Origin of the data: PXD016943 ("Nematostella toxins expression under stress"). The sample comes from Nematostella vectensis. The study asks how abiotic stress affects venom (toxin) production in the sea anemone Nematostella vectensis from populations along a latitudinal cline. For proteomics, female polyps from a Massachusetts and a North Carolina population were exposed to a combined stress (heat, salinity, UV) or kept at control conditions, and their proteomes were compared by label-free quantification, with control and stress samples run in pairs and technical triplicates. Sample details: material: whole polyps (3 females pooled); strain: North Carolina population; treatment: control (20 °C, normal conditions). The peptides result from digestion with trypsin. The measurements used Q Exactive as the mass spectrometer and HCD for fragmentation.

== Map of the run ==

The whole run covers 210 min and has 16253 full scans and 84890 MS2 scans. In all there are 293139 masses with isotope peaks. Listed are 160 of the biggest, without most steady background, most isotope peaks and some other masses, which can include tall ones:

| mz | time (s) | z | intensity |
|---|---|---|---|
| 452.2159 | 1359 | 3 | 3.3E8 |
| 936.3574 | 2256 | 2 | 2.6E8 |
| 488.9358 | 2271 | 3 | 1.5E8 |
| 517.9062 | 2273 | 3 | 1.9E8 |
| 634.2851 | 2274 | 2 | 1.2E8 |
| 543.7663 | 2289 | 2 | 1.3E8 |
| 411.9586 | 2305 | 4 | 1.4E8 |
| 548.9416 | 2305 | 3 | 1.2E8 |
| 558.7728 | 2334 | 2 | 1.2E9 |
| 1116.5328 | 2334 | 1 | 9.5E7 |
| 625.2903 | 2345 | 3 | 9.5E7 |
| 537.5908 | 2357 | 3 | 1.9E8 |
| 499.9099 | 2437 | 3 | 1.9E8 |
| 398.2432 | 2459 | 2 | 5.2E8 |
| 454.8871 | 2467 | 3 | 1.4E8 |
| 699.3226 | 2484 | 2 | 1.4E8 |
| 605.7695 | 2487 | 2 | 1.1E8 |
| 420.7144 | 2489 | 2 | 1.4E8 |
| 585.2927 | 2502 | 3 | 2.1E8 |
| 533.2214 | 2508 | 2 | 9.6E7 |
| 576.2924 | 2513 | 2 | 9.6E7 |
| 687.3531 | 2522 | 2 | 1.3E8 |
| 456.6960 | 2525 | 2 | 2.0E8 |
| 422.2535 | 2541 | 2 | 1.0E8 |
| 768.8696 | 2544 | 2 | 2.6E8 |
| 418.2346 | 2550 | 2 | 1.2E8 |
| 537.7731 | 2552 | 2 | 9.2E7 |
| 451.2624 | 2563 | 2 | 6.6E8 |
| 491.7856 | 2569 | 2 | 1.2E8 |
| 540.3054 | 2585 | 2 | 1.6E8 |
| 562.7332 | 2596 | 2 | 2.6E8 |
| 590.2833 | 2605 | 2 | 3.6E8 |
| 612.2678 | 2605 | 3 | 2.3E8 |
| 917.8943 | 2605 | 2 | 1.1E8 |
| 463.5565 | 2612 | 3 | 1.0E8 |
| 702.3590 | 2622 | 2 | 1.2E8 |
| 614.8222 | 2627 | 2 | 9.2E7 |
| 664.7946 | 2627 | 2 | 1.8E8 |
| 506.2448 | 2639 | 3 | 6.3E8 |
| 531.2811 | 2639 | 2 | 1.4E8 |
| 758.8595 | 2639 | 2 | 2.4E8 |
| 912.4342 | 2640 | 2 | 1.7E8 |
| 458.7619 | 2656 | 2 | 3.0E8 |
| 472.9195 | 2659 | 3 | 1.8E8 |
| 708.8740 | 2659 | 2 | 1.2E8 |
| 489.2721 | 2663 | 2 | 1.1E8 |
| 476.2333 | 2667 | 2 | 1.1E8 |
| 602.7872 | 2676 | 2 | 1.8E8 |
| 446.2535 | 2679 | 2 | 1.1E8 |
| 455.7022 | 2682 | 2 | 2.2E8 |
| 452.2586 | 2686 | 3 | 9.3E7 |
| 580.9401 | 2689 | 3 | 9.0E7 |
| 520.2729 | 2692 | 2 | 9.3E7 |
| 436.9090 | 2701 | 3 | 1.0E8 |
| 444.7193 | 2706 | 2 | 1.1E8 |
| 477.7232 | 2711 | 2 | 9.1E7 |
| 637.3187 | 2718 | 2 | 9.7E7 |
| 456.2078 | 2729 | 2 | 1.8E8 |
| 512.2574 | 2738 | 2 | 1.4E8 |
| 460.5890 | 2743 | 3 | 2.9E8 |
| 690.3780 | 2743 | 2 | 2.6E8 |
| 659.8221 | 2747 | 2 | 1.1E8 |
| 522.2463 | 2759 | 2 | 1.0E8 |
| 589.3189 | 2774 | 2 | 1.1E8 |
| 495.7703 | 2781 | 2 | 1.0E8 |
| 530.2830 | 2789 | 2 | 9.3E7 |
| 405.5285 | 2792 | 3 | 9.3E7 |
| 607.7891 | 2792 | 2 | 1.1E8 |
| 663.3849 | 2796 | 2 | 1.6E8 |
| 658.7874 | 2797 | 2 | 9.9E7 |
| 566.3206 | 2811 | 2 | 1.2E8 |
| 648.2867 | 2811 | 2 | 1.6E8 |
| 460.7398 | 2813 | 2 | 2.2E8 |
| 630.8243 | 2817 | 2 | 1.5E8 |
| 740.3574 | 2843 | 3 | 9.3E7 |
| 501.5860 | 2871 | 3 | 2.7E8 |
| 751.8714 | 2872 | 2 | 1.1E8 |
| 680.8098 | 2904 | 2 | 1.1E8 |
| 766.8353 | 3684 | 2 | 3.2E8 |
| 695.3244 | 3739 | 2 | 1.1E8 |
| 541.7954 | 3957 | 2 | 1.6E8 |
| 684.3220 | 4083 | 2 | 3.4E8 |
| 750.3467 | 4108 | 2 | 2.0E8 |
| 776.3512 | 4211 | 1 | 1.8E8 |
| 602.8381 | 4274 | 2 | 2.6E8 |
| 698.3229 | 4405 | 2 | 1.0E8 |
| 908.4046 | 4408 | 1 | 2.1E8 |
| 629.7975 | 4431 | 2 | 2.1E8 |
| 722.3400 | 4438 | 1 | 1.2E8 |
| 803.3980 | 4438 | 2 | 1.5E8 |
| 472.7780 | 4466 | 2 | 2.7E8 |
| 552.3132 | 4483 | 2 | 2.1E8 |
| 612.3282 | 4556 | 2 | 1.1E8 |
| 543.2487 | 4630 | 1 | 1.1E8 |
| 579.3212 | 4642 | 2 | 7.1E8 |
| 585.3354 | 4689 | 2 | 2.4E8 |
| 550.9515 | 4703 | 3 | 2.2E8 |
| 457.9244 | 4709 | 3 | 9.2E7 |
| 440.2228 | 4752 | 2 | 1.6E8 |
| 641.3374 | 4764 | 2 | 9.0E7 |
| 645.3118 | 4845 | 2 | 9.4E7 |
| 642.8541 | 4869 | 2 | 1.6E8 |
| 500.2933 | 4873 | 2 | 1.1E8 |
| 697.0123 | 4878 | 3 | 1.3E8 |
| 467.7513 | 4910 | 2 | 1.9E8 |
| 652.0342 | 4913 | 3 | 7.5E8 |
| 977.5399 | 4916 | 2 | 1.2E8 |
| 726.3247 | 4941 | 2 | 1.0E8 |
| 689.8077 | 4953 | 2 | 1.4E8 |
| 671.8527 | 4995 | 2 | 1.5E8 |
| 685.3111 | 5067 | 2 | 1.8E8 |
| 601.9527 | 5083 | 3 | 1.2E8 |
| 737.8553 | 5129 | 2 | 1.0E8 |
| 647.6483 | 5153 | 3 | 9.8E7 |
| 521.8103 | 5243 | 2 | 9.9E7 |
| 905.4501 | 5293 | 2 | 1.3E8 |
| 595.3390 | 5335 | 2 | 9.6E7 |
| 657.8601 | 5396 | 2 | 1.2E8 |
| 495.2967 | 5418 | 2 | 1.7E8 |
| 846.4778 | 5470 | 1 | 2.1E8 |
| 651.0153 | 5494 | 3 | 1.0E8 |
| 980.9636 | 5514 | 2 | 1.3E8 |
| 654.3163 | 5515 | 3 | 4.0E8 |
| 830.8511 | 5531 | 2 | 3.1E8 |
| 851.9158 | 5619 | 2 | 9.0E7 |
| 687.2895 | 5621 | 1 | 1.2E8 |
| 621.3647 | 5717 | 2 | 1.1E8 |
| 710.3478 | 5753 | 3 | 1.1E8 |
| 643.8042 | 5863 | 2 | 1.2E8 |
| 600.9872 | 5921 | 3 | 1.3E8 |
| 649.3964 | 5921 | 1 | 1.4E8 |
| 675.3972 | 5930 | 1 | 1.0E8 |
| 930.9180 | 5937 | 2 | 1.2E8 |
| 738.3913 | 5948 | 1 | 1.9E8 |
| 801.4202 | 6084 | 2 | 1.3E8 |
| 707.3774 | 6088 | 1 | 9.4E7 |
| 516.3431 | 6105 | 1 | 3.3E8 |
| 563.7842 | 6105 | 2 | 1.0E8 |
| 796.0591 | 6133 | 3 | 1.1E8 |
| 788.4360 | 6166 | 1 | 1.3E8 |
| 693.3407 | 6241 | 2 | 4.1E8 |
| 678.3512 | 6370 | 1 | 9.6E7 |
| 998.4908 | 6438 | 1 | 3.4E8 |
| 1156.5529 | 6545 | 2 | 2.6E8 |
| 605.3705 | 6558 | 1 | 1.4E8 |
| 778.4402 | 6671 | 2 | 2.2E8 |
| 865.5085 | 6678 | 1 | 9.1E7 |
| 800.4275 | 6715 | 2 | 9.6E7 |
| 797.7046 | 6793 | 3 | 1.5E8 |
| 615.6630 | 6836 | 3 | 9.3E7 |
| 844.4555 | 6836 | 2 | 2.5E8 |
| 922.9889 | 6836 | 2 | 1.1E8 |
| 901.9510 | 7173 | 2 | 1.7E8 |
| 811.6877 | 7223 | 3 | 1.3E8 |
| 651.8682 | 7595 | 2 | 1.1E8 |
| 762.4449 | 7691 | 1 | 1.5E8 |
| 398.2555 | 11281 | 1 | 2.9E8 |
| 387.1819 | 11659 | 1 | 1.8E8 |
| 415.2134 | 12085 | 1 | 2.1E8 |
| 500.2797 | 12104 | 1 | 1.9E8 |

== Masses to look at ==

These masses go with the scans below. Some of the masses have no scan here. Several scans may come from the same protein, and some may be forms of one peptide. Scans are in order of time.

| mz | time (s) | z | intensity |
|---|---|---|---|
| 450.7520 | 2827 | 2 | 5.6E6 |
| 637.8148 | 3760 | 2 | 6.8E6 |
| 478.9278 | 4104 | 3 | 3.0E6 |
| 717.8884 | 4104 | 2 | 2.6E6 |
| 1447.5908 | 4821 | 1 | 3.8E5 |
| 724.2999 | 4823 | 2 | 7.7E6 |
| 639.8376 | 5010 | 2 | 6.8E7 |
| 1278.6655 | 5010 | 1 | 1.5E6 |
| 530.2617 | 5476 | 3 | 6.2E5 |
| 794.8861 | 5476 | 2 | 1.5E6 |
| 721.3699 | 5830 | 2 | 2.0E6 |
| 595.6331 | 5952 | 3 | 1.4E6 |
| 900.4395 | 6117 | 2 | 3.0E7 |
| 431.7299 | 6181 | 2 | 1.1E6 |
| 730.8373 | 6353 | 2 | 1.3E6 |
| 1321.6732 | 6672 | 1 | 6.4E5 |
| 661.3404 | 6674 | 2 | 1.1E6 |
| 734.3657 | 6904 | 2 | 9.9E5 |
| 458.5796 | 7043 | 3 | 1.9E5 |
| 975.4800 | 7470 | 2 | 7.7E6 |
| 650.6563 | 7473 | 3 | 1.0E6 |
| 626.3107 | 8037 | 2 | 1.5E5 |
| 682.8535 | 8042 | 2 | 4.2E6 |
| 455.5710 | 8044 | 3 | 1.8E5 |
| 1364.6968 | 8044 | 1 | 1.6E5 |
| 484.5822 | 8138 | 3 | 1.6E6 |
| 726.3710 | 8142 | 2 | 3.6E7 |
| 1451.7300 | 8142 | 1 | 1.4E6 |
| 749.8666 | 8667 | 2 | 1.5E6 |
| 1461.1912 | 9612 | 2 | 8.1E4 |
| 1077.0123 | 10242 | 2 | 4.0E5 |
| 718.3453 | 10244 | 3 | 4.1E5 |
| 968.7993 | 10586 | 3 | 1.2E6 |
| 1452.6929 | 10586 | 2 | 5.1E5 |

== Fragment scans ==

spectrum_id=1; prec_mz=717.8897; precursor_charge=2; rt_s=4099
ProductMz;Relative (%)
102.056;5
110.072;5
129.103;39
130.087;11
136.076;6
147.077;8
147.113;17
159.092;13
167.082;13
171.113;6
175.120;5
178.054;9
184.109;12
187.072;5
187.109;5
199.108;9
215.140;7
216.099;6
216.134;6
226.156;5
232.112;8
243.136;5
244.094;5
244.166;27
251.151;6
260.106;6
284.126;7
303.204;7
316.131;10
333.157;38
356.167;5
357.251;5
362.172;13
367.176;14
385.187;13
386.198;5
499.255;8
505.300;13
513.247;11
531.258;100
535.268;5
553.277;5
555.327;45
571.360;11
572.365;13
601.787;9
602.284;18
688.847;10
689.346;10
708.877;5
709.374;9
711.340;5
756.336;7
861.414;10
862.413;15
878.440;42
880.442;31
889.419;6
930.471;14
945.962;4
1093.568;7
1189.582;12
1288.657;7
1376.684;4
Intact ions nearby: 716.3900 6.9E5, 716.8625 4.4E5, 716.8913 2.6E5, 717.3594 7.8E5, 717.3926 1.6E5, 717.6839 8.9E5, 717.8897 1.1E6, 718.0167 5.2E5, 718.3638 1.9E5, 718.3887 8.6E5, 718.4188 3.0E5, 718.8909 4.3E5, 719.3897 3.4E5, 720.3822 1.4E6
Peptide candidates:
1. RLGLDPYDTTGVK: 90%
Source protein: Uncharacterized protein (NEMVEDRAFT_v1g208016, A7S7J3)
Fragment assignments: 555.327 -> b(5), 129.103 -> y(1)-H2O, 880.442 -> y(8), 147.113 -> y(1), 930.471 -> b(8), 505.300 -> y(5), 1189.582 -> b(11), 130.087 -> y(1)-NH3, 709.374 -> prec-NH3 2+, 303.204 -> y(3), 1288.657 -> b(12), 136.076 -> imm Y, 708.877 -> prec-H2O 2+

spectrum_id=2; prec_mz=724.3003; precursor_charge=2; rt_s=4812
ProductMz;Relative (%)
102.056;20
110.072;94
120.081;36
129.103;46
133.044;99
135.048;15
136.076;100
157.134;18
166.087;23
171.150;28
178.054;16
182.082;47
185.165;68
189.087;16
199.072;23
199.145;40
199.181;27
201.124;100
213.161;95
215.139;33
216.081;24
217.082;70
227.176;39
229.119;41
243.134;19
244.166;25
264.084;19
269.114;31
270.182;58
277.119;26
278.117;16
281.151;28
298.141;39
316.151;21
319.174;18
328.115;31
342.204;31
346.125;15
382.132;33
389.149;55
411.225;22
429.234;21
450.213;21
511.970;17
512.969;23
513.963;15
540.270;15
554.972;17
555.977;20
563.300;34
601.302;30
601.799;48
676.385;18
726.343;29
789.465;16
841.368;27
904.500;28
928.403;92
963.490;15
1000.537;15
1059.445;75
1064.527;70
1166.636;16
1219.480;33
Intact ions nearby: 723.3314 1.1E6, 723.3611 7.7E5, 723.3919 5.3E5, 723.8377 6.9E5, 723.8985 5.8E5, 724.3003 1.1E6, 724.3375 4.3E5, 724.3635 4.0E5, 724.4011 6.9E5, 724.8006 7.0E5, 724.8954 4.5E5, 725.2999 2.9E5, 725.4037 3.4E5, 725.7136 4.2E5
Peptide candidates:
1. DLC(cam)MSDDRVSSY: 99%
Source protein: Uncharacterized protein (NEMVEDRAFT_v1g208016, A7S7J3)
Fragment assignments: 201.124 -> a(2), 136.076 -> imm Y, 133.044 -> imm C(cam), 928.403 -> y(8), 1059.445 -> y(9), 389.149 -> b(3), 182.082 -> y(1), 229.119 -> b(2), 1219.480 -> y(10), 269.114 -> y(2), 726.343 -> y(6), 841.368 -> y(7)

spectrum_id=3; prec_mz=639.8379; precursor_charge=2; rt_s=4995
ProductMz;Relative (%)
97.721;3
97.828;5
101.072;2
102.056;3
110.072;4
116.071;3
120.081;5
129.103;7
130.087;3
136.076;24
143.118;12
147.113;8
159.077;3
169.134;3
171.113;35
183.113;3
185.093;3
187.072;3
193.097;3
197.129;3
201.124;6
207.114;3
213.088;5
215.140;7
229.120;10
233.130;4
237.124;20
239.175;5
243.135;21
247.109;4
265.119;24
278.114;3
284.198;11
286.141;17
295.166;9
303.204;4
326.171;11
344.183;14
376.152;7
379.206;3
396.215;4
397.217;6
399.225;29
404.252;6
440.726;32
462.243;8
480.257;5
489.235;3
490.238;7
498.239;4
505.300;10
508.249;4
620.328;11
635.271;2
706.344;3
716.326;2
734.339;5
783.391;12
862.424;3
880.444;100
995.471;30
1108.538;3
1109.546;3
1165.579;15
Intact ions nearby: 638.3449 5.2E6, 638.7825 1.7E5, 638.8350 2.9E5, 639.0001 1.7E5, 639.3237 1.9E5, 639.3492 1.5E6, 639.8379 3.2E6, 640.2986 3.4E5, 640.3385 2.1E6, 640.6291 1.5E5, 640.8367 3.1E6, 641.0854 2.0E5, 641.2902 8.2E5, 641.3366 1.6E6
Compared with scan 1, this peptide measures about 156.10 Da lighter. The peaks in common include that scan's y(1), y(3), y(5) and y(8). Shifted by that mass: scan 1's b(5) to 399.225 (b(4) here).
Peptide candidates:
1. LGLDPYDTTGVK: 99%
Source protein: Uncharacterized protein (NEMVEDRAFT_v1g208016, A7S7J3)
Fragment assignments: 880.444 -> y(8), 171.113 -> b(2), 440.726 -> y(8) 2+, 995.471 -> y(9), 399.225 -> b(4), 136.076 -> imm Y, 286.141 -> GLD internal, 1165.579 -> y(11), 143.118 -> a(2), 783.391 -> y(7), 284.198 -> b(3), 326.171 -> LDP internal, 620.328 -> y(6), 229.120 -> LD internal, 505.300 -> y(5), 147.113 -> y(1), 129.103 -> y(1)-H2O, 376.152 -> DPY internal, 201.124 -> LD-CO internal, 404.252 -> y(4), 213.088 -> DP internal, 498.239 -> y(9) 2+, 303.204 -> y(3), 185.093 -> DP-CO internal, 130.087 -> y(1)-NH3, 489.235 -> y(9)-H2O 2+, 159.077 -> TG internal, 635.271 -> PYDTTG internal

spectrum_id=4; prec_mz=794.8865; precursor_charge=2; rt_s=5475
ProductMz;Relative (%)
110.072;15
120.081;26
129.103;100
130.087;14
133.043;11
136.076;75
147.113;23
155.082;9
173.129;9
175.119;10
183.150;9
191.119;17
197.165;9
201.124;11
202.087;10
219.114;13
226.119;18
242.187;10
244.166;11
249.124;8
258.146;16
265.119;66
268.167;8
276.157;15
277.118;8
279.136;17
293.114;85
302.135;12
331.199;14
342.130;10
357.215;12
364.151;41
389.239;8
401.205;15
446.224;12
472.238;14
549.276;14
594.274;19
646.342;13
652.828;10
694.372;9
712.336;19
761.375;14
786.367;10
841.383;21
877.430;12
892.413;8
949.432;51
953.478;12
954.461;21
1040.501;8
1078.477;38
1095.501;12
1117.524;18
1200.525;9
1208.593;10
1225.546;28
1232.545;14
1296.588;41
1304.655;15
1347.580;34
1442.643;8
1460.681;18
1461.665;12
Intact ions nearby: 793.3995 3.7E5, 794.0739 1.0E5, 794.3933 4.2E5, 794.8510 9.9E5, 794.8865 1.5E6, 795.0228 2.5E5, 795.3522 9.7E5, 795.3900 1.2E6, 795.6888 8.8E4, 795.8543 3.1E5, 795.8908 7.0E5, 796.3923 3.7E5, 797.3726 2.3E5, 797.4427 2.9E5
Peptide candidates:
1. KLDDYIEYC(cam)LEK: 99%
Source protein: EF-hand domain-containing protein (NEMVEDRAFT_v1g240187, A7RRJ7)
Fragment assignments: 129.103 -> y(1)-H2O, 136.076 -> imm Y, 1296.588 -> b(10)-NH3, 1347.580 -> y(10), 147.113 -> y(1), 841.383 -> y(6), 954.461 -> y(7), 712.336 -> y(5), 1460.681 -> y(11), 1117.524 -> y(8), 258.146 -> y(2)-H2O, 276.157 -> y(2), 472.238 -> b(4), 549.276 -> y(4), 130.087 -> y(1)-NH3, 1232.545 -> y(9), 357.215 -> b(3), 877.430 -> b(7), 133.043 -> imm C(cam), 786.367 -> prec-NH3 2+, 242.187 -> b(2), 1200.525 -> b(9), 389.239 -> y(3), 1040.501 -> b(8), 1442.643 -> b(11)

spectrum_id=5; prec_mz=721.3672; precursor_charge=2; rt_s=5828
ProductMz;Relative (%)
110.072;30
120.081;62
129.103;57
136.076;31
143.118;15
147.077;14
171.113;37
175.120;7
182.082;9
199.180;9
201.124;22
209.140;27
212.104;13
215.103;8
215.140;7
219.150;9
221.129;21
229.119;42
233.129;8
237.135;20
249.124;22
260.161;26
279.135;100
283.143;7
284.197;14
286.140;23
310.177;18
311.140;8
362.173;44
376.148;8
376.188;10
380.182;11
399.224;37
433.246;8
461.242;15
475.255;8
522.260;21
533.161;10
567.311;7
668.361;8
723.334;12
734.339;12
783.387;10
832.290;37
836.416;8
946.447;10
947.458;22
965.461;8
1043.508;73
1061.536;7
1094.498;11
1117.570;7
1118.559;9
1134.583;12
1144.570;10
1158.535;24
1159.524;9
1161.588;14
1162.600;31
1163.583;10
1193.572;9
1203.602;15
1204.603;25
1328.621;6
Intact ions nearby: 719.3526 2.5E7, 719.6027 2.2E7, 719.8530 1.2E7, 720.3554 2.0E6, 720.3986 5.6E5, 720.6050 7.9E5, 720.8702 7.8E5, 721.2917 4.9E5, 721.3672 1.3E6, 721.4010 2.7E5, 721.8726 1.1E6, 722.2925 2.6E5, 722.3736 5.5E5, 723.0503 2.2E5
Relative to scan 3, this peptide measures about 163.06 Da heavier. Recurring here: scan 3's b(2), b(3) and b(4). Shifted by that mass: scan 3's y(1) to 310.177 (y(2) here), y(4) to 567.311 (y(5) here), y(5) to 668.361 (y(6) here), y(6) to 783.387 (y(7) here), y(7) to 946.447 (y(8) here).
Peptide candidates:
1. LGLDPYDTTGVKY: 99%
Source protein: Uncharacterized protein (NEMVEDRAFT_v1g208016, A7S7J3)
Fragment assignments: 1043.508 -> y(9), 171.113 -> b(2), 399.224 -> b(4), 136.076 -> imm Y, 1158.535 -> y(10), 286.140 -> GLD internal, 522.260 -> y(9) 2+, 310.177 -> y(2), 143.118 -> a(2), 284.197 -> b(3), 783.387 -> y(7), 946.447 -> y(8), 182.082 -> y(1), 668.361 -> y(6), 376.148 -> DPY internal, 567.311 -> y(5)

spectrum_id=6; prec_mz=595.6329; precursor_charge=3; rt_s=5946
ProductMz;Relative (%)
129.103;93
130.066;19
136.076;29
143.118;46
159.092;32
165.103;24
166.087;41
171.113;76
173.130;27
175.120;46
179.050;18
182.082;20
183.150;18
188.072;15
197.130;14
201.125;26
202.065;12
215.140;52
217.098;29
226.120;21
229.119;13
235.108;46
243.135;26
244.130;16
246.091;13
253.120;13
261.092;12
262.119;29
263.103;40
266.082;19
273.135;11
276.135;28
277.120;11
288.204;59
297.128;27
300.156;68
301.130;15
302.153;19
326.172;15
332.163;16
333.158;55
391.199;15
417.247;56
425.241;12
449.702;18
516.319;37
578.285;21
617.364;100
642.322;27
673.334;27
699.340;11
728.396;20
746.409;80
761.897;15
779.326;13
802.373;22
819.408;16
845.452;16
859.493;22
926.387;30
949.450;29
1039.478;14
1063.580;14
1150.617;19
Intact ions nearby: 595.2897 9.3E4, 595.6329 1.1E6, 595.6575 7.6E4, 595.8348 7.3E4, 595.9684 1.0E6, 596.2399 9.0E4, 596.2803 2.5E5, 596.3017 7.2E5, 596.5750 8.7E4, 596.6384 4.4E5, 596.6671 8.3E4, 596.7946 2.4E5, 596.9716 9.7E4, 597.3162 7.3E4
Peptide candidates:
1. FDEDKSGFLETVELR: 99%
Source protein: EF-hand domain-containing protein (NEMVEDRAFT_v1g240187, A7RRJ7)
Fragment assignments: 617.364 -> y(5), 746.409 -> y(6), 288.204 -> y(2), 417.247 -> y(3), 235.108 -> a(2), 175.120 -> y(1), 263.103 -> b(2), 516.319 -> y(4), 926.387 -> b(8), 859.493 -> y(7), 728.396 -> y(6)-H2O, 1150.617 -> y(10), 819.408 -> y(14) 2+, 761.897 -> y(13) 2+, 1063.580 -> y(9), 1039.478 -> b(9), 779.326 -> b(7)

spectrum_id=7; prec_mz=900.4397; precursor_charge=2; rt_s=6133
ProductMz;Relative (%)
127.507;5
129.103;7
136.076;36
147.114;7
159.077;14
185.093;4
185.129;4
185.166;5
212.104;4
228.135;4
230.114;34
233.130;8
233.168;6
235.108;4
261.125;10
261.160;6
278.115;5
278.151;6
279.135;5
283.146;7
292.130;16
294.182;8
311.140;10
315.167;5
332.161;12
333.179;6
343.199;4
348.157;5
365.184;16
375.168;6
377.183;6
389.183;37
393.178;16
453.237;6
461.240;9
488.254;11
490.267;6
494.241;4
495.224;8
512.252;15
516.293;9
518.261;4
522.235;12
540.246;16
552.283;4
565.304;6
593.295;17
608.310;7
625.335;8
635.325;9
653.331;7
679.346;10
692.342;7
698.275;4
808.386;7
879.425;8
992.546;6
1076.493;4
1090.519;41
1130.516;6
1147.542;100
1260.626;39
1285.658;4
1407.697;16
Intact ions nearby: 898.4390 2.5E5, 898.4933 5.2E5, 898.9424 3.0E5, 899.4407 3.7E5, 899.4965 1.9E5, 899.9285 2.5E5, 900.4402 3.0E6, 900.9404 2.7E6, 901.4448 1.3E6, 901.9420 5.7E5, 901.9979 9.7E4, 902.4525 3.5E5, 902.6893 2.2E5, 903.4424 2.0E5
Peptide candidates:
1. TGAYFLGPNAENGN(deam)VFK: 55%
2. TGAYFLGPNAEN(deam)GNVFK: 40%
The fragments leave the site open.
Source protein: Uncharacterized protein (NEMVEDRAFT_v1g208016, A7S7J3)
Fragment assignments under the best match: 1147.542 -> y(11), 1090.519 -> y(10), 1260.626 -> y(12), 136.076 -> imm Y, 230.114 -> b(3), 540.246 -> b(5), 365.184 -> a(4), 292.130 -> GAY internal, 393.178 -> b(4), 1407.697 -> y(13), 512.252 -> a(5), 159.077 -> b(2), 522.235 -> b(5)-H2O, 679.346 -> y(6), 311.140 -> YF internal, 635.325 -> b(6)-H2O, 294.182 -> y(2), 625.335 -> a(6), 879.425 -> y(8), 283.146 -> YF-CO internal, 147.114 -> y(1), 692.342 -> b(7)-H2O, 808.386 -> y(7), 129.103 -> y(1)-H2O, 653.331 -> b(6), 1130.516 -> y(11)-NH3, 261.160 -> FL internal, 565.304 -> y(5), 375.168 -> b(4)-H2O, 233.168 -> FL-CO internal, 490.267 -> y(4)-H2O, 212.104 -> b(3)-H2O, 235.108 -> AY internal

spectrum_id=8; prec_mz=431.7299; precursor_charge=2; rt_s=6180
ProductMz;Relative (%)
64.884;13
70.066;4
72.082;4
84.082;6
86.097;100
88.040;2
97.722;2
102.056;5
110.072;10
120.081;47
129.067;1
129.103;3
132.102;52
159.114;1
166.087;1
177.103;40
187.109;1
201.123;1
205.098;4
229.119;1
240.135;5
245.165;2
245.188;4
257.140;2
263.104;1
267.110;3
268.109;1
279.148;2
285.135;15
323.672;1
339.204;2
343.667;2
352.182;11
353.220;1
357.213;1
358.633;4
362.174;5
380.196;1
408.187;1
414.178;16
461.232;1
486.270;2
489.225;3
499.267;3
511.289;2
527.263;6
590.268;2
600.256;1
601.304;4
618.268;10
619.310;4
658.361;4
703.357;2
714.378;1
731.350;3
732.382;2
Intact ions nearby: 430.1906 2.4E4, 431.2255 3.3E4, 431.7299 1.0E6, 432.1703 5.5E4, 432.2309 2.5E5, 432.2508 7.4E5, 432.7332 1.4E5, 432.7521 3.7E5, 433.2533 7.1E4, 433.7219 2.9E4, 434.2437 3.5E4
Peptide candidates:
1. GFFHELL: 90%
Source protein: EF-hand domain-containing protein (NEMVEDRAFT_v1g240187, A7RRJ7)
Fragment assignments: 86.097 -> imm L/I, 132.102 -> y(1), 120.081 -> imm F, 177.103 -> a(2), 414.178 -> FHE internal, 285.135 -> FH internal, 618.268 -> b(5), 110.072 -> imm H, 527.263 -> FHEL internal, 102.056 -> imm E, 658.361 -> y(5), 205.098 -> b(2), 245.188 -> y(2), 267.110 -> HE internal, 489.225 -> b(4), 731.350 -> b(6), 257.140 -> FH-CO internal, 703.357 -> a(6), 511.289 -> y(4), 600.256 -> b(5)-H2O, 461.232 -> a(4), 380.196 -> HEL internal

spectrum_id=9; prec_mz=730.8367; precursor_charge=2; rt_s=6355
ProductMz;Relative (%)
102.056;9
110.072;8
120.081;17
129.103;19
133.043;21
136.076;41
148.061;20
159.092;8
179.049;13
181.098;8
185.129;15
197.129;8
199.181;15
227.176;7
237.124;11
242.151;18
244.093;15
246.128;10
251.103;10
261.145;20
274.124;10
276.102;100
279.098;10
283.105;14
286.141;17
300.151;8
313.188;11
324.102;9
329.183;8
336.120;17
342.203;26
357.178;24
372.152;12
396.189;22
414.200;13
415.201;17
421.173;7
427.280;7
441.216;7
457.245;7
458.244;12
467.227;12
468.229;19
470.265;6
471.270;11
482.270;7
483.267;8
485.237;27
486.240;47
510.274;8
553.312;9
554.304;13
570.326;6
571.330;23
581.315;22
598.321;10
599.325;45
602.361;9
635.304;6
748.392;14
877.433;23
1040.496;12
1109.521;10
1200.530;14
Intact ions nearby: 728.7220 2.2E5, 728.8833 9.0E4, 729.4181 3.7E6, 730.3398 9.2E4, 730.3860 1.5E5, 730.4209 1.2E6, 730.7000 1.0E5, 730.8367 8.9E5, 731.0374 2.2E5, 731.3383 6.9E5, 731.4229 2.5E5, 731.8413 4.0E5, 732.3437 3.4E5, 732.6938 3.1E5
Relative to scan 4, this peptide measures about 128.10 Da lighter. Shared peaks include scan 4's b(7), b(8) and b(9). Moved by the same mass: that scan's y(2) to 148.061 (y(1) here), y(3) to 261.145 (y(2) here), y(4) to 421.173 (y(3) here).
Peptide candidates:
1. KLDDYIEYC(cam)LE: 90%
Source protein: EF-hand domain-containing protein (NEMVEDRAFT_v1g240187, A7RRJ7)
Fragment assignments: 136.076 -> imm Y, 877.433 -> b(7), 133.043 -> imm C(cam), 148.061 -> y(1), 261.145 -> y(2), 1200.530 -> b(9), 748.392 -> b(6), 1040.496 -> b(8), 102.056 -> imm E, 421.173 -> y(3), 635.304 -> b(5)

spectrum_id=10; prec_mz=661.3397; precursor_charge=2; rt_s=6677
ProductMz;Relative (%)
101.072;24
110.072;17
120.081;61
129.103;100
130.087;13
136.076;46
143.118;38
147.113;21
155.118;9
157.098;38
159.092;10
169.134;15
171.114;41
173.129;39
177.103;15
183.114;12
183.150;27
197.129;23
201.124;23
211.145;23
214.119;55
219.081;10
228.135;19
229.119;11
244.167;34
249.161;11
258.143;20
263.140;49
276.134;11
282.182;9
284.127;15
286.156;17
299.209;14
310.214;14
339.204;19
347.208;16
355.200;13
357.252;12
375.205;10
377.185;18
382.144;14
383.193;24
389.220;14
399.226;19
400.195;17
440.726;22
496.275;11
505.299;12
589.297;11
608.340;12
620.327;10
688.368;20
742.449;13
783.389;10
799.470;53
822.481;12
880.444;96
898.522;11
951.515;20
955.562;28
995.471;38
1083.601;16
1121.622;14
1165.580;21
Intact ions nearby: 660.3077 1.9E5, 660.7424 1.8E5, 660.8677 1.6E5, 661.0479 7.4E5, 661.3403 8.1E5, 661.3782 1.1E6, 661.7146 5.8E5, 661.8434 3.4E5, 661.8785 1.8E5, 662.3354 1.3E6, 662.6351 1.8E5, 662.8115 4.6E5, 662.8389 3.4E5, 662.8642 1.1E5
Relative to scan 3, the neutral mass is about 43.00 Da heavier. Recurring here: that scan's y(1), y(5), y(6), y(7), y(8), y(8) 2+, y(9) and y(11). Moved by the same mass: scan 3's b(2) to 214.119.
Peptide candidates:
1. (carb)-LGLDPYDTTGVK: 85%
2. other: 15%
Source protein: Uncharacterized protein (NEMVEDRAFT_v1g208016, A7S7J3)
Fragment assignments: 129.103 -> a(1), 880.444 -> y(8), 214.119 -> b(2), 136.076 -> imm Y, 995.471 -> y(9), 157.098 -> b(1), 383.193 -> y(7)-H2O 2+, 440.726 -> y(8) 2+, 147.113 -> y(1), 1165.580 -> y(11), 258.143 -> TGV internal, 299.209 -> a(3), 130.087 -> y(1)-NH3, 505.299 -> y(5), 783.389 -> y(7), 620.327 -> y(6)

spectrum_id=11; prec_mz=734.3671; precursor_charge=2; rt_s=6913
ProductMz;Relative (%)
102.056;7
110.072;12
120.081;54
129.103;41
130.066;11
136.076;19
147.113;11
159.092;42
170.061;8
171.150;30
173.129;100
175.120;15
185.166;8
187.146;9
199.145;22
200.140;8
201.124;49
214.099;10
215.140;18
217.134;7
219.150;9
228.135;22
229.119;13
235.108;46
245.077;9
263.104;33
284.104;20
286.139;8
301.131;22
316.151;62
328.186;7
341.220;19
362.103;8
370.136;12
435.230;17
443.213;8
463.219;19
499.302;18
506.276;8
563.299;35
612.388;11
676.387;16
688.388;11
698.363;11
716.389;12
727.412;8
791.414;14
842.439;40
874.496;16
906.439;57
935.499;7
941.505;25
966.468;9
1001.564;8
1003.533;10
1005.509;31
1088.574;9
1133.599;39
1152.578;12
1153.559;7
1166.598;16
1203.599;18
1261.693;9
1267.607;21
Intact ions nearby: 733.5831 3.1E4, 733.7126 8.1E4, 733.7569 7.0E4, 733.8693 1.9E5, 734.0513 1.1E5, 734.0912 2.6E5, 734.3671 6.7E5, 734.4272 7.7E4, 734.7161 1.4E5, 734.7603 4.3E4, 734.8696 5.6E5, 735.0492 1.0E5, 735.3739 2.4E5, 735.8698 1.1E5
Peptide candidates:
1. SIDFVDDLGAIM(ox)R: 99%
Source protein: Uncharacterized protein (NEMVEDRAFT_v1g208016, A7S7J3)
Fragment assignments: 173.129 -> a(2), 316.151 -> b(3), 906.439 -> y(8), 120.081 -> imm F, 201.124 -> b(2), 842.439 -> y(8)-CH4SO, 563.299 -> y(5), 1005.509 -> y(9), 941.505 -> y(9)-CH4SO, 1267.607 -> y(11), 463.219 -> b(4), 499.302 -> y(5)-CH4SO, 1203.599 -> y(11)-CH4SO, 676.387 -> y(6), 175.120 -> y(1), 791.414 -> y(7), 1152.578 -> y(10), 612.388 -> y(6)-CH4SO, 1088.574 -> y(10)-CH4SO, 443.213 -> VDDL internal, 286.139 -> DLG internal, 727.412 -> y(7)-CH4SO, 506.276 -> y(4)

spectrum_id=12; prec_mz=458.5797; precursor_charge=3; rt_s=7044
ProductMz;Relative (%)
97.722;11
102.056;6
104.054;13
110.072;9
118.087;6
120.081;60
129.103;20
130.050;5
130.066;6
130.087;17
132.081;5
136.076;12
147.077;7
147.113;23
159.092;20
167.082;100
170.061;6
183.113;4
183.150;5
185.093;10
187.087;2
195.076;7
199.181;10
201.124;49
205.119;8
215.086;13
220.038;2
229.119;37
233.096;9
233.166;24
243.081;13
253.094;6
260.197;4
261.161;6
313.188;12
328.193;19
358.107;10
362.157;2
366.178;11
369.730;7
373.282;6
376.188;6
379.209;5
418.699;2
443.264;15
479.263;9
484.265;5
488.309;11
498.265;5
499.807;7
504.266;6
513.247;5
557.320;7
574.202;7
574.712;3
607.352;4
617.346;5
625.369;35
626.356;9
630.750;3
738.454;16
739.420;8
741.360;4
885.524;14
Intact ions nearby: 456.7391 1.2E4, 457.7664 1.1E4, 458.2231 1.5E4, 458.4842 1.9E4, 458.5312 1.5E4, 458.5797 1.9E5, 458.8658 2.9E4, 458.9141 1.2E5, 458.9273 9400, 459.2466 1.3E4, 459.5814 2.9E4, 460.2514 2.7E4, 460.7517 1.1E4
Peptide candidates:
1. EMDLFIHDLLK: 99%
Source protein: EF-hand domain-containing protein (NEMVEDRAFT_v1g240187, A7RRJ7)
Fragment assignments: 120.081 -> imm F, 625.369 -> y(5), 147.113 -> y(1), 129.103 -> y(1)-H2O, 130.087 -> y(1)-NH3, 738.454 -> y(6), 443.264 -> y(7) 2+, 885.524 -> y(7), 243.081 -> b(2)-H2O, 104.054 -> imm M, 313.188 -> y(5) 2+, 366.178 -> IHD internal, 488.309 -> y(4), 358.107 -> b(3)-H2O, 479.263 -> IHDL internal, 110.072 -> imm H, 233.096 -> a(2), 499.807 -> y(8) 2+, 369.730 -> y(6) 2+, 557.320 -> y(9) 2+, 373.282 -> y(3), 102.056 -> a(1), 376.188 -> DLF internal, 513.247 -> FIHD internal, 260.197 -> y(2), 607.352 -> y(5)-H2O

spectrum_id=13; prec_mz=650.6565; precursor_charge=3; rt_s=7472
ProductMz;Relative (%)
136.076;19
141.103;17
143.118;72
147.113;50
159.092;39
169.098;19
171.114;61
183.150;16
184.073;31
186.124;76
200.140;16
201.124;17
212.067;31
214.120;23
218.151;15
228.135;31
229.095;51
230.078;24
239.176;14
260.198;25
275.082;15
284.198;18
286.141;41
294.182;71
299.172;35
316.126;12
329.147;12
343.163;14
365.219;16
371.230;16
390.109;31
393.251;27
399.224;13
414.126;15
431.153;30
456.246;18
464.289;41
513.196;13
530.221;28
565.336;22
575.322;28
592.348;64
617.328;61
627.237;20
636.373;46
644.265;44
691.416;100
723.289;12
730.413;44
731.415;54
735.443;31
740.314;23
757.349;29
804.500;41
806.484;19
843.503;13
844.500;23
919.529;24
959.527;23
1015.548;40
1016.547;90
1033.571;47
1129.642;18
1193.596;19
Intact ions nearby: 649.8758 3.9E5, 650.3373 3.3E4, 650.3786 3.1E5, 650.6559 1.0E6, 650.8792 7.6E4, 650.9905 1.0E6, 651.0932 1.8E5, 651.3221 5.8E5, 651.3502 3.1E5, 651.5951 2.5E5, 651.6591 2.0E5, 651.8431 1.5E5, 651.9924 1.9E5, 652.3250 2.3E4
Peptide candidates:
1. NNSDVNLC(cam)NDLVQAVFK: 99%
Source protein: Uncharacterized protein (NEMVEDRAFT_v1g208016, A7S7J3)
Fragment assignments: 691.416 -> y(6), 1016.547 -> y(9)-NH3, 186.124 -> VN-CO internal, 143.118 -> AV-CO internal, 294.182 -> y(2), 592.348 -> y(5), 171.114 -> AV internal, 229.095 -> b(2), 147.113 -> y(1), 1033.571 -> y(9), 644.265 -> b(6), 464.289 -> y(4), 804.500 -> y(7), 299.172 -> VQA internal, 390.109 -> C(cam)ND internal, 212.067 -> b(2)-NH3, 228.135 -> NL internal, 431.153 -> b(4), 757.349 -> b(7), 575.322 -> y(5)-NH3, 530.221 -> b(5), 393.251 -> y(3), 919.529 -> y(8), 230.078 -> ND internal, 214.120 -> VN internal, 627.237 -> b(6)-NH3, 1193.596 -> y(10), 456.246 -> DLVQ internal, 200.140 -> NL-CO internal, 414.126 -> b(4)-NH3, 275.082 -> C(cam)N internal, 343.163 -> NDL internal, 513.196 -> b(5)-NH3, 316.126 -> b(3), 329.147 -> DVN internal

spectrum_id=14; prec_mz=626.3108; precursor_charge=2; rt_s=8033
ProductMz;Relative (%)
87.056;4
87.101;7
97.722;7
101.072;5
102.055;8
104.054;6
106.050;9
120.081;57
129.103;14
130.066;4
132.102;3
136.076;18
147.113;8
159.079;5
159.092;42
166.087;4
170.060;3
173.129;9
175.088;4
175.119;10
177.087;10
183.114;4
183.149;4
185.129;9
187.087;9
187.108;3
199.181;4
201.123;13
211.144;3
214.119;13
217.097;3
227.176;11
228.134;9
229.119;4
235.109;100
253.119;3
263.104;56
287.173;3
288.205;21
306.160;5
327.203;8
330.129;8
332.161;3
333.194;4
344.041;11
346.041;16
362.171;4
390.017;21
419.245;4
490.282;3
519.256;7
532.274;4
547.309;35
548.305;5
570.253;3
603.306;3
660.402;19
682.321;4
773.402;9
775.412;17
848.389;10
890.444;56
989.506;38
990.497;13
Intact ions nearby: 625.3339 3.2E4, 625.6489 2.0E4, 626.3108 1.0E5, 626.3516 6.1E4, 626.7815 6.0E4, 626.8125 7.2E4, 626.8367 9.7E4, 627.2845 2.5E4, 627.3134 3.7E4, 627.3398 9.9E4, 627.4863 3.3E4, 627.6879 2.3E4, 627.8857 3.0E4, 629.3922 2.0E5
Peptide candidates:
1. DFVDDLGAIMR: 99%
Source protein: Uncharacterized protein (NEMVEDRAFT_v1g208016, A7S7J3)
Fragment assignments: 235.109 -> a(2), 120.081 -> imm F, 263.104 -> b(2), 890.444 -> y(8), 989.506 -> y(9), 547.309 -> y(5), 775.412 -> y(7), 201.123 -> DL-CO internal, 175.119 -> y(1), 185.129 -> AI internal, 330.129 -> VDD internal, 104.054 -> imm M, 306.160 -> y(2), 362.171 -> b(3), 419.245 -> y(3), 229.119 -> DL internal, 490.282 -> y(4)

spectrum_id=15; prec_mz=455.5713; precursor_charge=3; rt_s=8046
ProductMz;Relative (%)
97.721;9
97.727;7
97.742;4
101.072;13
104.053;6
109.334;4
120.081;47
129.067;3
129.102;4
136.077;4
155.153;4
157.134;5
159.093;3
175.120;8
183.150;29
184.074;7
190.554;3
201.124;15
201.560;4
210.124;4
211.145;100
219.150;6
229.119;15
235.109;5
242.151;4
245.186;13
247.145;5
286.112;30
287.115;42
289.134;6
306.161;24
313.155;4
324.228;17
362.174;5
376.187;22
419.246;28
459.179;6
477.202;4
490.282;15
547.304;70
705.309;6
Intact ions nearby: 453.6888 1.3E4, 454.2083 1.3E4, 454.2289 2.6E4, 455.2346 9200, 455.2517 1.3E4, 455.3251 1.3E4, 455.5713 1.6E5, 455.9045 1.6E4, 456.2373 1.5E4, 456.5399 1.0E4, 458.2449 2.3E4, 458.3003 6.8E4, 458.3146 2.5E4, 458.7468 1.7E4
Against scan 14, this peptide measures about 113.09 Da heavier. Recurring here: scan 14's y(1), y(2), y(3), y(4) and y(5). Shifted by that mass: scan 14's b(2) to 376.187 (b(3) here).
Peptide candidates:
1. IDFVDDLGAIMR: 99%
Source protein: Uncharacterized protein (NEMVEDRAFT_v1g208016, A7S7J3)
Fragment assignments: 547.304 -> y(5), 120.081 -> imm F, 419.246 -> y(3), 306.161 -> y(2), 376.187 -> b(3), 201.124 -> a(2), 229.119 -> b(2), 490.282 -> y(4), 101.072 -> GA-CO internal, 175.120 -> y(1), 219.150 -> FV-CO internal, 289.134 -> y(2)-NH3, 705.309 -> b(6), 104.053 -> imm M, 247.145 -> FV internal, 362.174 -> DFV internal, 242.151 -> LGA internal, 477.202 -> DFVD internal, 210.124 -> y(3) 2+, 129.067 -> GA internal

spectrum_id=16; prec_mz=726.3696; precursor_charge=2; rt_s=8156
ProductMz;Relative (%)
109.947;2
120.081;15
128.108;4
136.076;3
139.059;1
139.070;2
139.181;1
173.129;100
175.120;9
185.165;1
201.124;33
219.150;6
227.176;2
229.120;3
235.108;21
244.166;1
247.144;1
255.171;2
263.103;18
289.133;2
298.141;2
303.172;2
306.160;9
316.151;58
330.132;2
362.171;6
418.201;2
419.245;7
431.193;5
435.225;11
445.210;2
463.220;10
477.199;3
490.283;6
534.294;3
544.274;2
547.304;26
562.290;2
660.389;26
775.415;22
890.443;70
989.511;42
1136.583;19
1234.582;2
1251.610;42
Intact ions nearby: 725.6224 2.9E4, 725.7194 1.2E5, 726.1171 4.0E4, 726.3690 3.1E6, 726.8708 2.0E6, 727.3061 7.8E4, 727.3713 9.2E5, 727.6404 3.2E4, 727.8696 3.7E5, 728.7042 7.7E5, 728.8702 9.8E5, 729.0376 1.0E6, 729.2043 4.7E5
Compared with scan 11, the neutral mass is about 16.00 Da lighter. Recurring here: that scan's b(2), b(3), b(4) and y(1). Moved by the same mass: scan 11's y(4) to 490.283, y(5) to 547.304, y(6) to 660.389, y(7) to 775.415, y(8) to 890.443.
Peptide candidates:
1. SIDFVDDLGAIMR: 99%
Source protein: Uncharacterized protein (NEMVEDRAFT_v1g208016, A7S7J3)
Fragment assignments: 173.129 -> a(2), 890.443 -> y(8), 316.151 -> b(3), 1251.610 -> y(11), 989.511 -> y(9), 201.124 -> b(2), 547.304 -> y(5), 660.389 -> y(6), 775.415 -> y(7), 235.108 -> DF-CO internal, 1136.583 -> y(10), 263.103 -> DF internal, 120.081 -> imm F, 435.225 -> a(4), 463.220 -> b(4), 306.160 -> y(2), 175.120 -> y(1), 419.245 -> y(3), 362.171 -> DFV internal, 490.283 -> y(4), 219.150 -> FV-CO internal, 477.199 -> DFVD internal, 229.120 -> ID internal, 534.294 -> a(5), 445.210 -> b(4)-H2O, 544.274 -> b(5)-H2O, 562.290 -> b(5), 298.141 -> b(3)-H2O, 330.132 -> VDD internal, 1234.582 -> y(11)-NH3, 289.133 -> y(2)-NH3, 247.144 -> FV internal

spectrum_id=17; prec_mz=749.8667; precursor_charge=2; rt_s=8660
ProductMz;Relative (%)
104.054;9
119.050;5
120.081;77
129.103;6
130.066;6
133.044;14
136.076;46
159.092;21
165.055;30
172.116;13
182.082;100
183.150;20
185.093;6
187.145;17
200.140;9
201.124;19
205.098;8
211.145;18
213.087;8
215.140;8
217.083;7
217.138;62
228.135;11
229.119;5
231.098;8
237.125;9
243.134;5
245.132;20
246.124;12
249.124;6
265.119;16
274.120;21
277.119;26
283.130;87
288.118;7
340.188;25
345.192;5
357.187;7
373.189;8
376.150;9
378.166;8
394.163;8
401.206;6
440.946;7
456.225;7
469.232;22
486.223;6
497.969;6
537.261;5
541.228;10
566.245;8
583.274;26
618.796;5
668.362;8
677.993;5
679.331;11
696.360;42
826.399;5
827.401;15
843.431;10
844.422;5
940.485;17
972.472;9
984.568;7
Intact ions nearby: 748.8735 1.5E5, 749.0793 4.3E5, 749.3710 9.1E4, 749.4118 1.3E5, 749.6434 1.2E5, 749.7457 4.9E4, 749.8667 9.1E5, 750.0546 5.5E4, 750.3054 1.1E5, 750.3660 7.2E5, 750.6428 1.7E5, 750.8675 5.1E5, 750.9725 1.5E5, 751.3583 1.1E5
Peptide candidates:
1. MLPLEENIFETY: 85%
2. other: 15%
Source protein: EF-hand domain-containing protein (NEMVEDRAFT_v1g240187, A7RRJ7)
Fragment assignments: 182.082 -> y(1), 283.130 -> y(2), 120.081 -> imm F, 217.138 -> a(2), 136.076 -> imm Y, 696.360 -> PLEENI internal, 277.119 -> FE internal, 583.274 -> PLEEN internal, 340.188 -> PLE internal, 469.232 -> PLEE internal, 245.132 -> b(2), 183.150 -> LP-CO internal, 211.145 -> LP internal, 940.485 -> b(8), 265.119 -> y(2)-H2O, 827.401 -> b(7), 228.135 -> NI internal, 541.228 -> y(4)-H2O, 104.054 -> imm M, 200.140 -> NI-CO internal, 215.140 -> LE-CO internal, 378.166 -> FET internal, 231.098 -> ET internal, 213.087 -> ET-H2O internal, 394.163 -> y(3)-H2O, 249.124 -> FE-CO internal, 486.223 -> LEEN internal, 243.134 -> LE internal

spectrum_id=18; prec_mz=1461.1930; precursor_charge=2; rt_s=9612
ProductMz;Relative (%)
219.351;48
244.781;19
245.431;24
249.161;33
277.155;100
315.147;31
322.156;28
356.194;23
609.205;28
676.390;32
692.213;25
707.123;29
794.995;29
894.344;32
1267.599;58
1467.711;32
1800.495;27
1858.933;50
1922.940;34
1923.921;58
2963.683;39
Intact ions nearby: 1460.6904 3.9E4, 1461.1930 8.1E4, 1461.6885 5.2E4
Peptide candidates:
1. YIITTC(cam)MDPWATSIDFVDDLGAIM(ox)R selected as M+1: 90%
Source protein: Uncharacterized protein (NEMVEDRAFT_v1g208016, A7S7J3)
Fragment assignments: 277.155 -> b(2), 1267.599 -> y(11), 1858.933 -> y(17)-CH4SO, 1922.940 -> y(17), 249.161 -> a(2), 676.390 -> y(6), 1467.711 -> y(13), 322.156 -> y(2)

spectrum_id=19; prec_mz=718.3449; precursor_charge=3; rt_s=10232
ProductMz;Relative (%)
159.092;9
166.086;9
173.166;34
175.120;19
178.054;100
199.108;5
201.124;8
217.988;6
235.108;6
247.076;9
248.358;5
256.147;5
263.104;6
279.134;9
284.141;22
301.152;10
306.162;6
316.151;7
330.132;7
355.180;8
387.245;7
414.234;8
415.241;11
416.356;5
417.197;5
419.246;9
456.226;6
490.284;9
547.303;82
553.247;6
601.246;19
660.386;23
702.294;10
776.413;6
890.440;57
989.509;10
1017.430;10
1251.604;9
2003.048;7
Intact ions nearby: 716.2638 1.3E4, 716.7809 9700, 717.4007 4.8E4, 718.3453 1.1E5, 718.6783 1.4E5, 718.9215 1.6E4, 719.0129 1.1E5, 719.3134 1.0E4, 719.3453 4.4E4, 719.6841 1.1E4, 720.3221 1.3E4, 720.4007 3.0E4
Relative to scan 16, the neutral mass is about 701.29 Da heavier. Recurring here: scan 16's y(2), y(3), y(4), y(5), y(6), y(8), y(9) and y(11). Shifted by that mass: scan 16's b(3) to 1017.430 (b(9) here).
Peptide candidates:
1. MDPWATSIDFVDDLGAIMR: 99%
Source protein: Uncharacterized protein (NEMVEDRAFT_v1g208016, A7S7J3)
Fragment assignments: 547.303 -> y(5), 890.440 -> y(8), 660.386 -> y(6), 284.141 -> PW internal, 175.120 -> y(1), 601.246 -> b(5), 1017.430 -> b(9), 989.509 -> y(9), 702.294 -> b(6), 490.284 -> y(4), 247.076 -> b(2), 419.246 -> y(3), 159.092 -> imm W, 1251.604 -> y(11), 201.124 -> SI internal, 355.180 -> PWA internal, 330.132 -> VDD internal, 316.151 -> SID internal, 263.104 -> DF internal, 456.226 -> PWAT internal, 306.162 -> y(2), 235.108 -> DF-CO internal, 256.147 -> PW-CO internal, 417.197 -> TSID internal

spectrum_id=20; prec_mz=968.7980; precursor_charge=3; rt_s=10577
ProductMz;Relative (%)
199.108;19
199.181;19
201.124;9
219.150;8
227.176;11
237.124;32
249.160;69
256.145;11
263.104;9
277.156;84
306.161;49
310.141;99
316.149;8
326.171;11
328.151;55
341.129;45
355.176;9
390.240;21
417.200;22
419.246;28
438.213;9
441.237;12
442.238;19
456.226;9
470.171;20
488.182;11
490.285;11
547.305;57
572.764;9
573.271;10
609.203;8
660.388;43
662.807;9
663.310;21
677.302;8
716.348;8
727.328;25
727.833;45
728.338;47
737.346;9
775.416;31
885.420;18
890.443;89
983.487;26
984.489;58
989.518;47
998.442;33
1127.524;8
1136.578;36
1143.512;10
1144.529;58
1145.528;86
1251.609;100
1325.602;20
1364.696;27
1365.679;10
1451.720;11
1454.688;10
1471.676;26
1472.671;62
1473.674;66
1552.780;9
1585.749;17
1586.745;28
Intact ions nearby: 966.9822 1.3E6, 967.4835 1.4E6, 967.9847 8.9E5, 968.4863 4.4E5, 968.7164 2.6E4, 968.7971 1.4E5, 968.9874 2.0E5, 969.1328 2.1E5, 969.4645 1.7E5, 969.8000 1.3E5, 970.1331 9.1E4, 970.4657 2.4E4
Against scan 19, the neutral mass is about 751.36 Da heavier. Shared peaks include that scan's y(2), y(3), y(4), y(5), y(6), y(8), y(9) and y(11). Moved by the same mass: scan 19's b(2) to 998.442 (b(8) here).
Peptide candidates:
1. YIITTC(cam)MDPWATSIDFVDDLGAIMR: 99%
Source protein: Uncharacterized protein (NEMVEDRAFT_v1g208016, A7S7J3)
Fragment assignments: 1251.609 -> y(11), 890.443 -> y(8), 277.156 -> b(2), 249.160 -> a(2), 547.305 -> y(5), 306.161 -> y(2), 989.518 -> y(9), 660.388 -> y(6), 1136.578 -> y(10), 998.442 -> b(8), 775.416 -> y(7), 419.246 -> y(3), 1364.696 -> y(12), 417.200 -> TSID internal, 390.240 -> b(3), 1451.720 -> y(13), 490.285 -> y(4), 456.226 -> PWAT internal, 355.176 -> PWA internal, 1552.780 -> y(14), 316.149 -> SID internal

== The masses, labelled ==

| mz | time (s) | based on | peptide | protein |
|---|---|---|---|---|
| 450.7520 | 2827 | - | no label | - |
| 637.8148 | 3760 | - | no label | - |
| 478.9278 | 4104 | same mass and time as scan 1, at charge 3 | RLGLDPYDTTGVK | Uncharacterized protein (A7S7J3) |
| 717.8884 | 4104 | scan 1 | RLGLDPYDTTGVK | Uncharacterized protein (A7S7J3) |
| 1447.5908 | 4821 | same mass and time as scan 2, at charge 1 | DLC(cam)MSDDRVSSY | Uncharacterized protein (A7S7J3) |
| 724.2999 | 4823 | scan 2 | DLC(cam)MSDDRVSSY | Uncharacterized protein (A7S7J3) |
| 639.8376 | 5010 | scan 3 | LGLDPYDTTGVK | Uncharacterized protein (A7S7J3) |
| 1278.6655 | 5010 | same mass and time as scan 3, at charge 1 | LGLDPYDTTGVK | Uncharacterized protein (A7S7J3) |
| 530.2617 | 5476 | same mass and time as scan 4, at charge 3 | KLDDYIEYC(cam)LEK | EF-hand domain-containing protein (A7RRJ7) |
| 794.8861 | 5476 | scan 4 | KLDDYIEYC(cam)LEK | EF-hand domain-containing protein (A7RRJ7) |
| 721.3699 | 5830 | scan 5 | LGLDPYDTTGVKY | Uncharacterized protein (A7S7J3) |
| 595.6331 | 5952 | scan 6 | FDEDKSGFLETVELR | EF-hand domain-containing protein (A7RRJ7) |
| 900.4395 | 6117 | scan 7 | TGAYFLGPNAENGN(deam)VFK (site uncertain) | Uncharacterized protein (A7S7J3) |
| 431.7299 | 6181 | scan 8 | GFFHELL | EF-hand domain-containing protein (A7RRJ7) |
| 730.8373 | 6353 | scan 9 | KLDDYIEYC(cam)LE | EF-hand domain-containing protein (A7RRJ7) |
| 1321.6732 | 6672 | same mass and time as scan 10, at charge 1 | (carb)-LGLDPYDTTGVK | Uncharacterized protein (A7S7J3) |
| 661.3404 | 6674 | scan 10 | (carb)-LGLDPYDTTGVK | Uncharacterized protein (A7S7J3) |
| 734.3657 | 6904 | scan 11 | SIDFVDDLGAIM(ox)R | Uncharacterized protein (A7S7J3) |
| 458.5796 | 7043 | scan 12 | EMDLFIHDLLK | EF-hand domain-containing protein (A7RRJ7) |
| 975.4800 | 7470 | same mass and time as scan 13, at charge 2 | NNSDVNLC(cam)NDLVQAVFK | Uncharacterized protein (A7S7J3) |
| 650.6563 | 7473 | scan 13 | NNSDVNLC(cam)NDLVQAVFK | Uncharacterized protein (A7S7J3) |
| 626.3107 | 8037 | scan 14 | DFVDDLGAIMR | Uncharacterized protein (A7S7J3) |
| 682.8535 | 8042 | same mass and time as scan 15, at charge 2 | IDFVDDLGAIMR | Uncharacterized protein (A7S7J3) |
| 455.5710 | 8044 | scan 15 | IDFVDDLGAIMR | Uncharacterized protein (A7S7J3) |
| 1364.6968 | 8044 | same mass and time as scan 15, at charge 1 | IDFVDDLGAIMR | Uncharacterized protein (A7S7J3) |
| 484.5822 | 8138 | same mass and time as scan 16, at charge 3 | SIDFVDDLGAIMR | Uncharacterized protein (A7S7J3) |
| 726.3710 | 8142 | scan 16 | SIDFVDDLGAIMR | Uncharacterized protein (A7S7J3) |
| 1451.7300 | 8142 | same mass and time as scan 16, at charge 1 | SIDFVDDLGAIMR | Uncharacterized protein (A7S7J3) |
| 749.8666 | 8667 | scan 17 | MLPLEENIFETY | EF-hand domain-containing protein (A7RRJ7) |
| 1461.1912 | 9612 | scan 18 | YIITTC(cam)MDPWATSIDFVDDLGAIM(ox)R selected as M+1 | Uncharacterized protein (A7S7J3) |
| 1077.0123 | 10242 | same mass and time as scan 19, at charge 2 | MDPWATSIDFVDDLGAIMR | Uncharacterized protein (A7S7J3) |
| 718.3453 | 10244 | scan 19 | MDPWATSIDFVDDLGAIMR | Uncharacterized protein (A7S7J3) |
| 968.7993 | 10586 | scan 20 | YIITTC(cam)MDPWATSIDFVDDLGAIMR | Uncharacterized protein (A7S7J3) |
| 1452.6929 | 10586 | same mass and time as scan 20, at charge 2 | YIITTC(cam)MDPWATSIDFVDDLGAIMR | Uncharacterized protein (A7S7J3) |

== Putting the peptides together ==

- Scans 1, 2, 3, 5, 7, 10, 11, 13, 14, 15, 16, 18, 19 and 20: 11 peptides of Uncharacterized protein (NEMVEDRAFT_v1g208016, A7S7J3). These scans cover residues 24-40, 590-618 and 644-681 of its 696 residues.
- Scans 4, 6, 8, 9, 12 and 17: 6 peptides of EF-hand domain-containing protein (NEMVEDRAFT_v1g240187, A7RRJ7). These scans cover residues 32-42, 111-132, 144-155 and 172-183 of its 268 residues.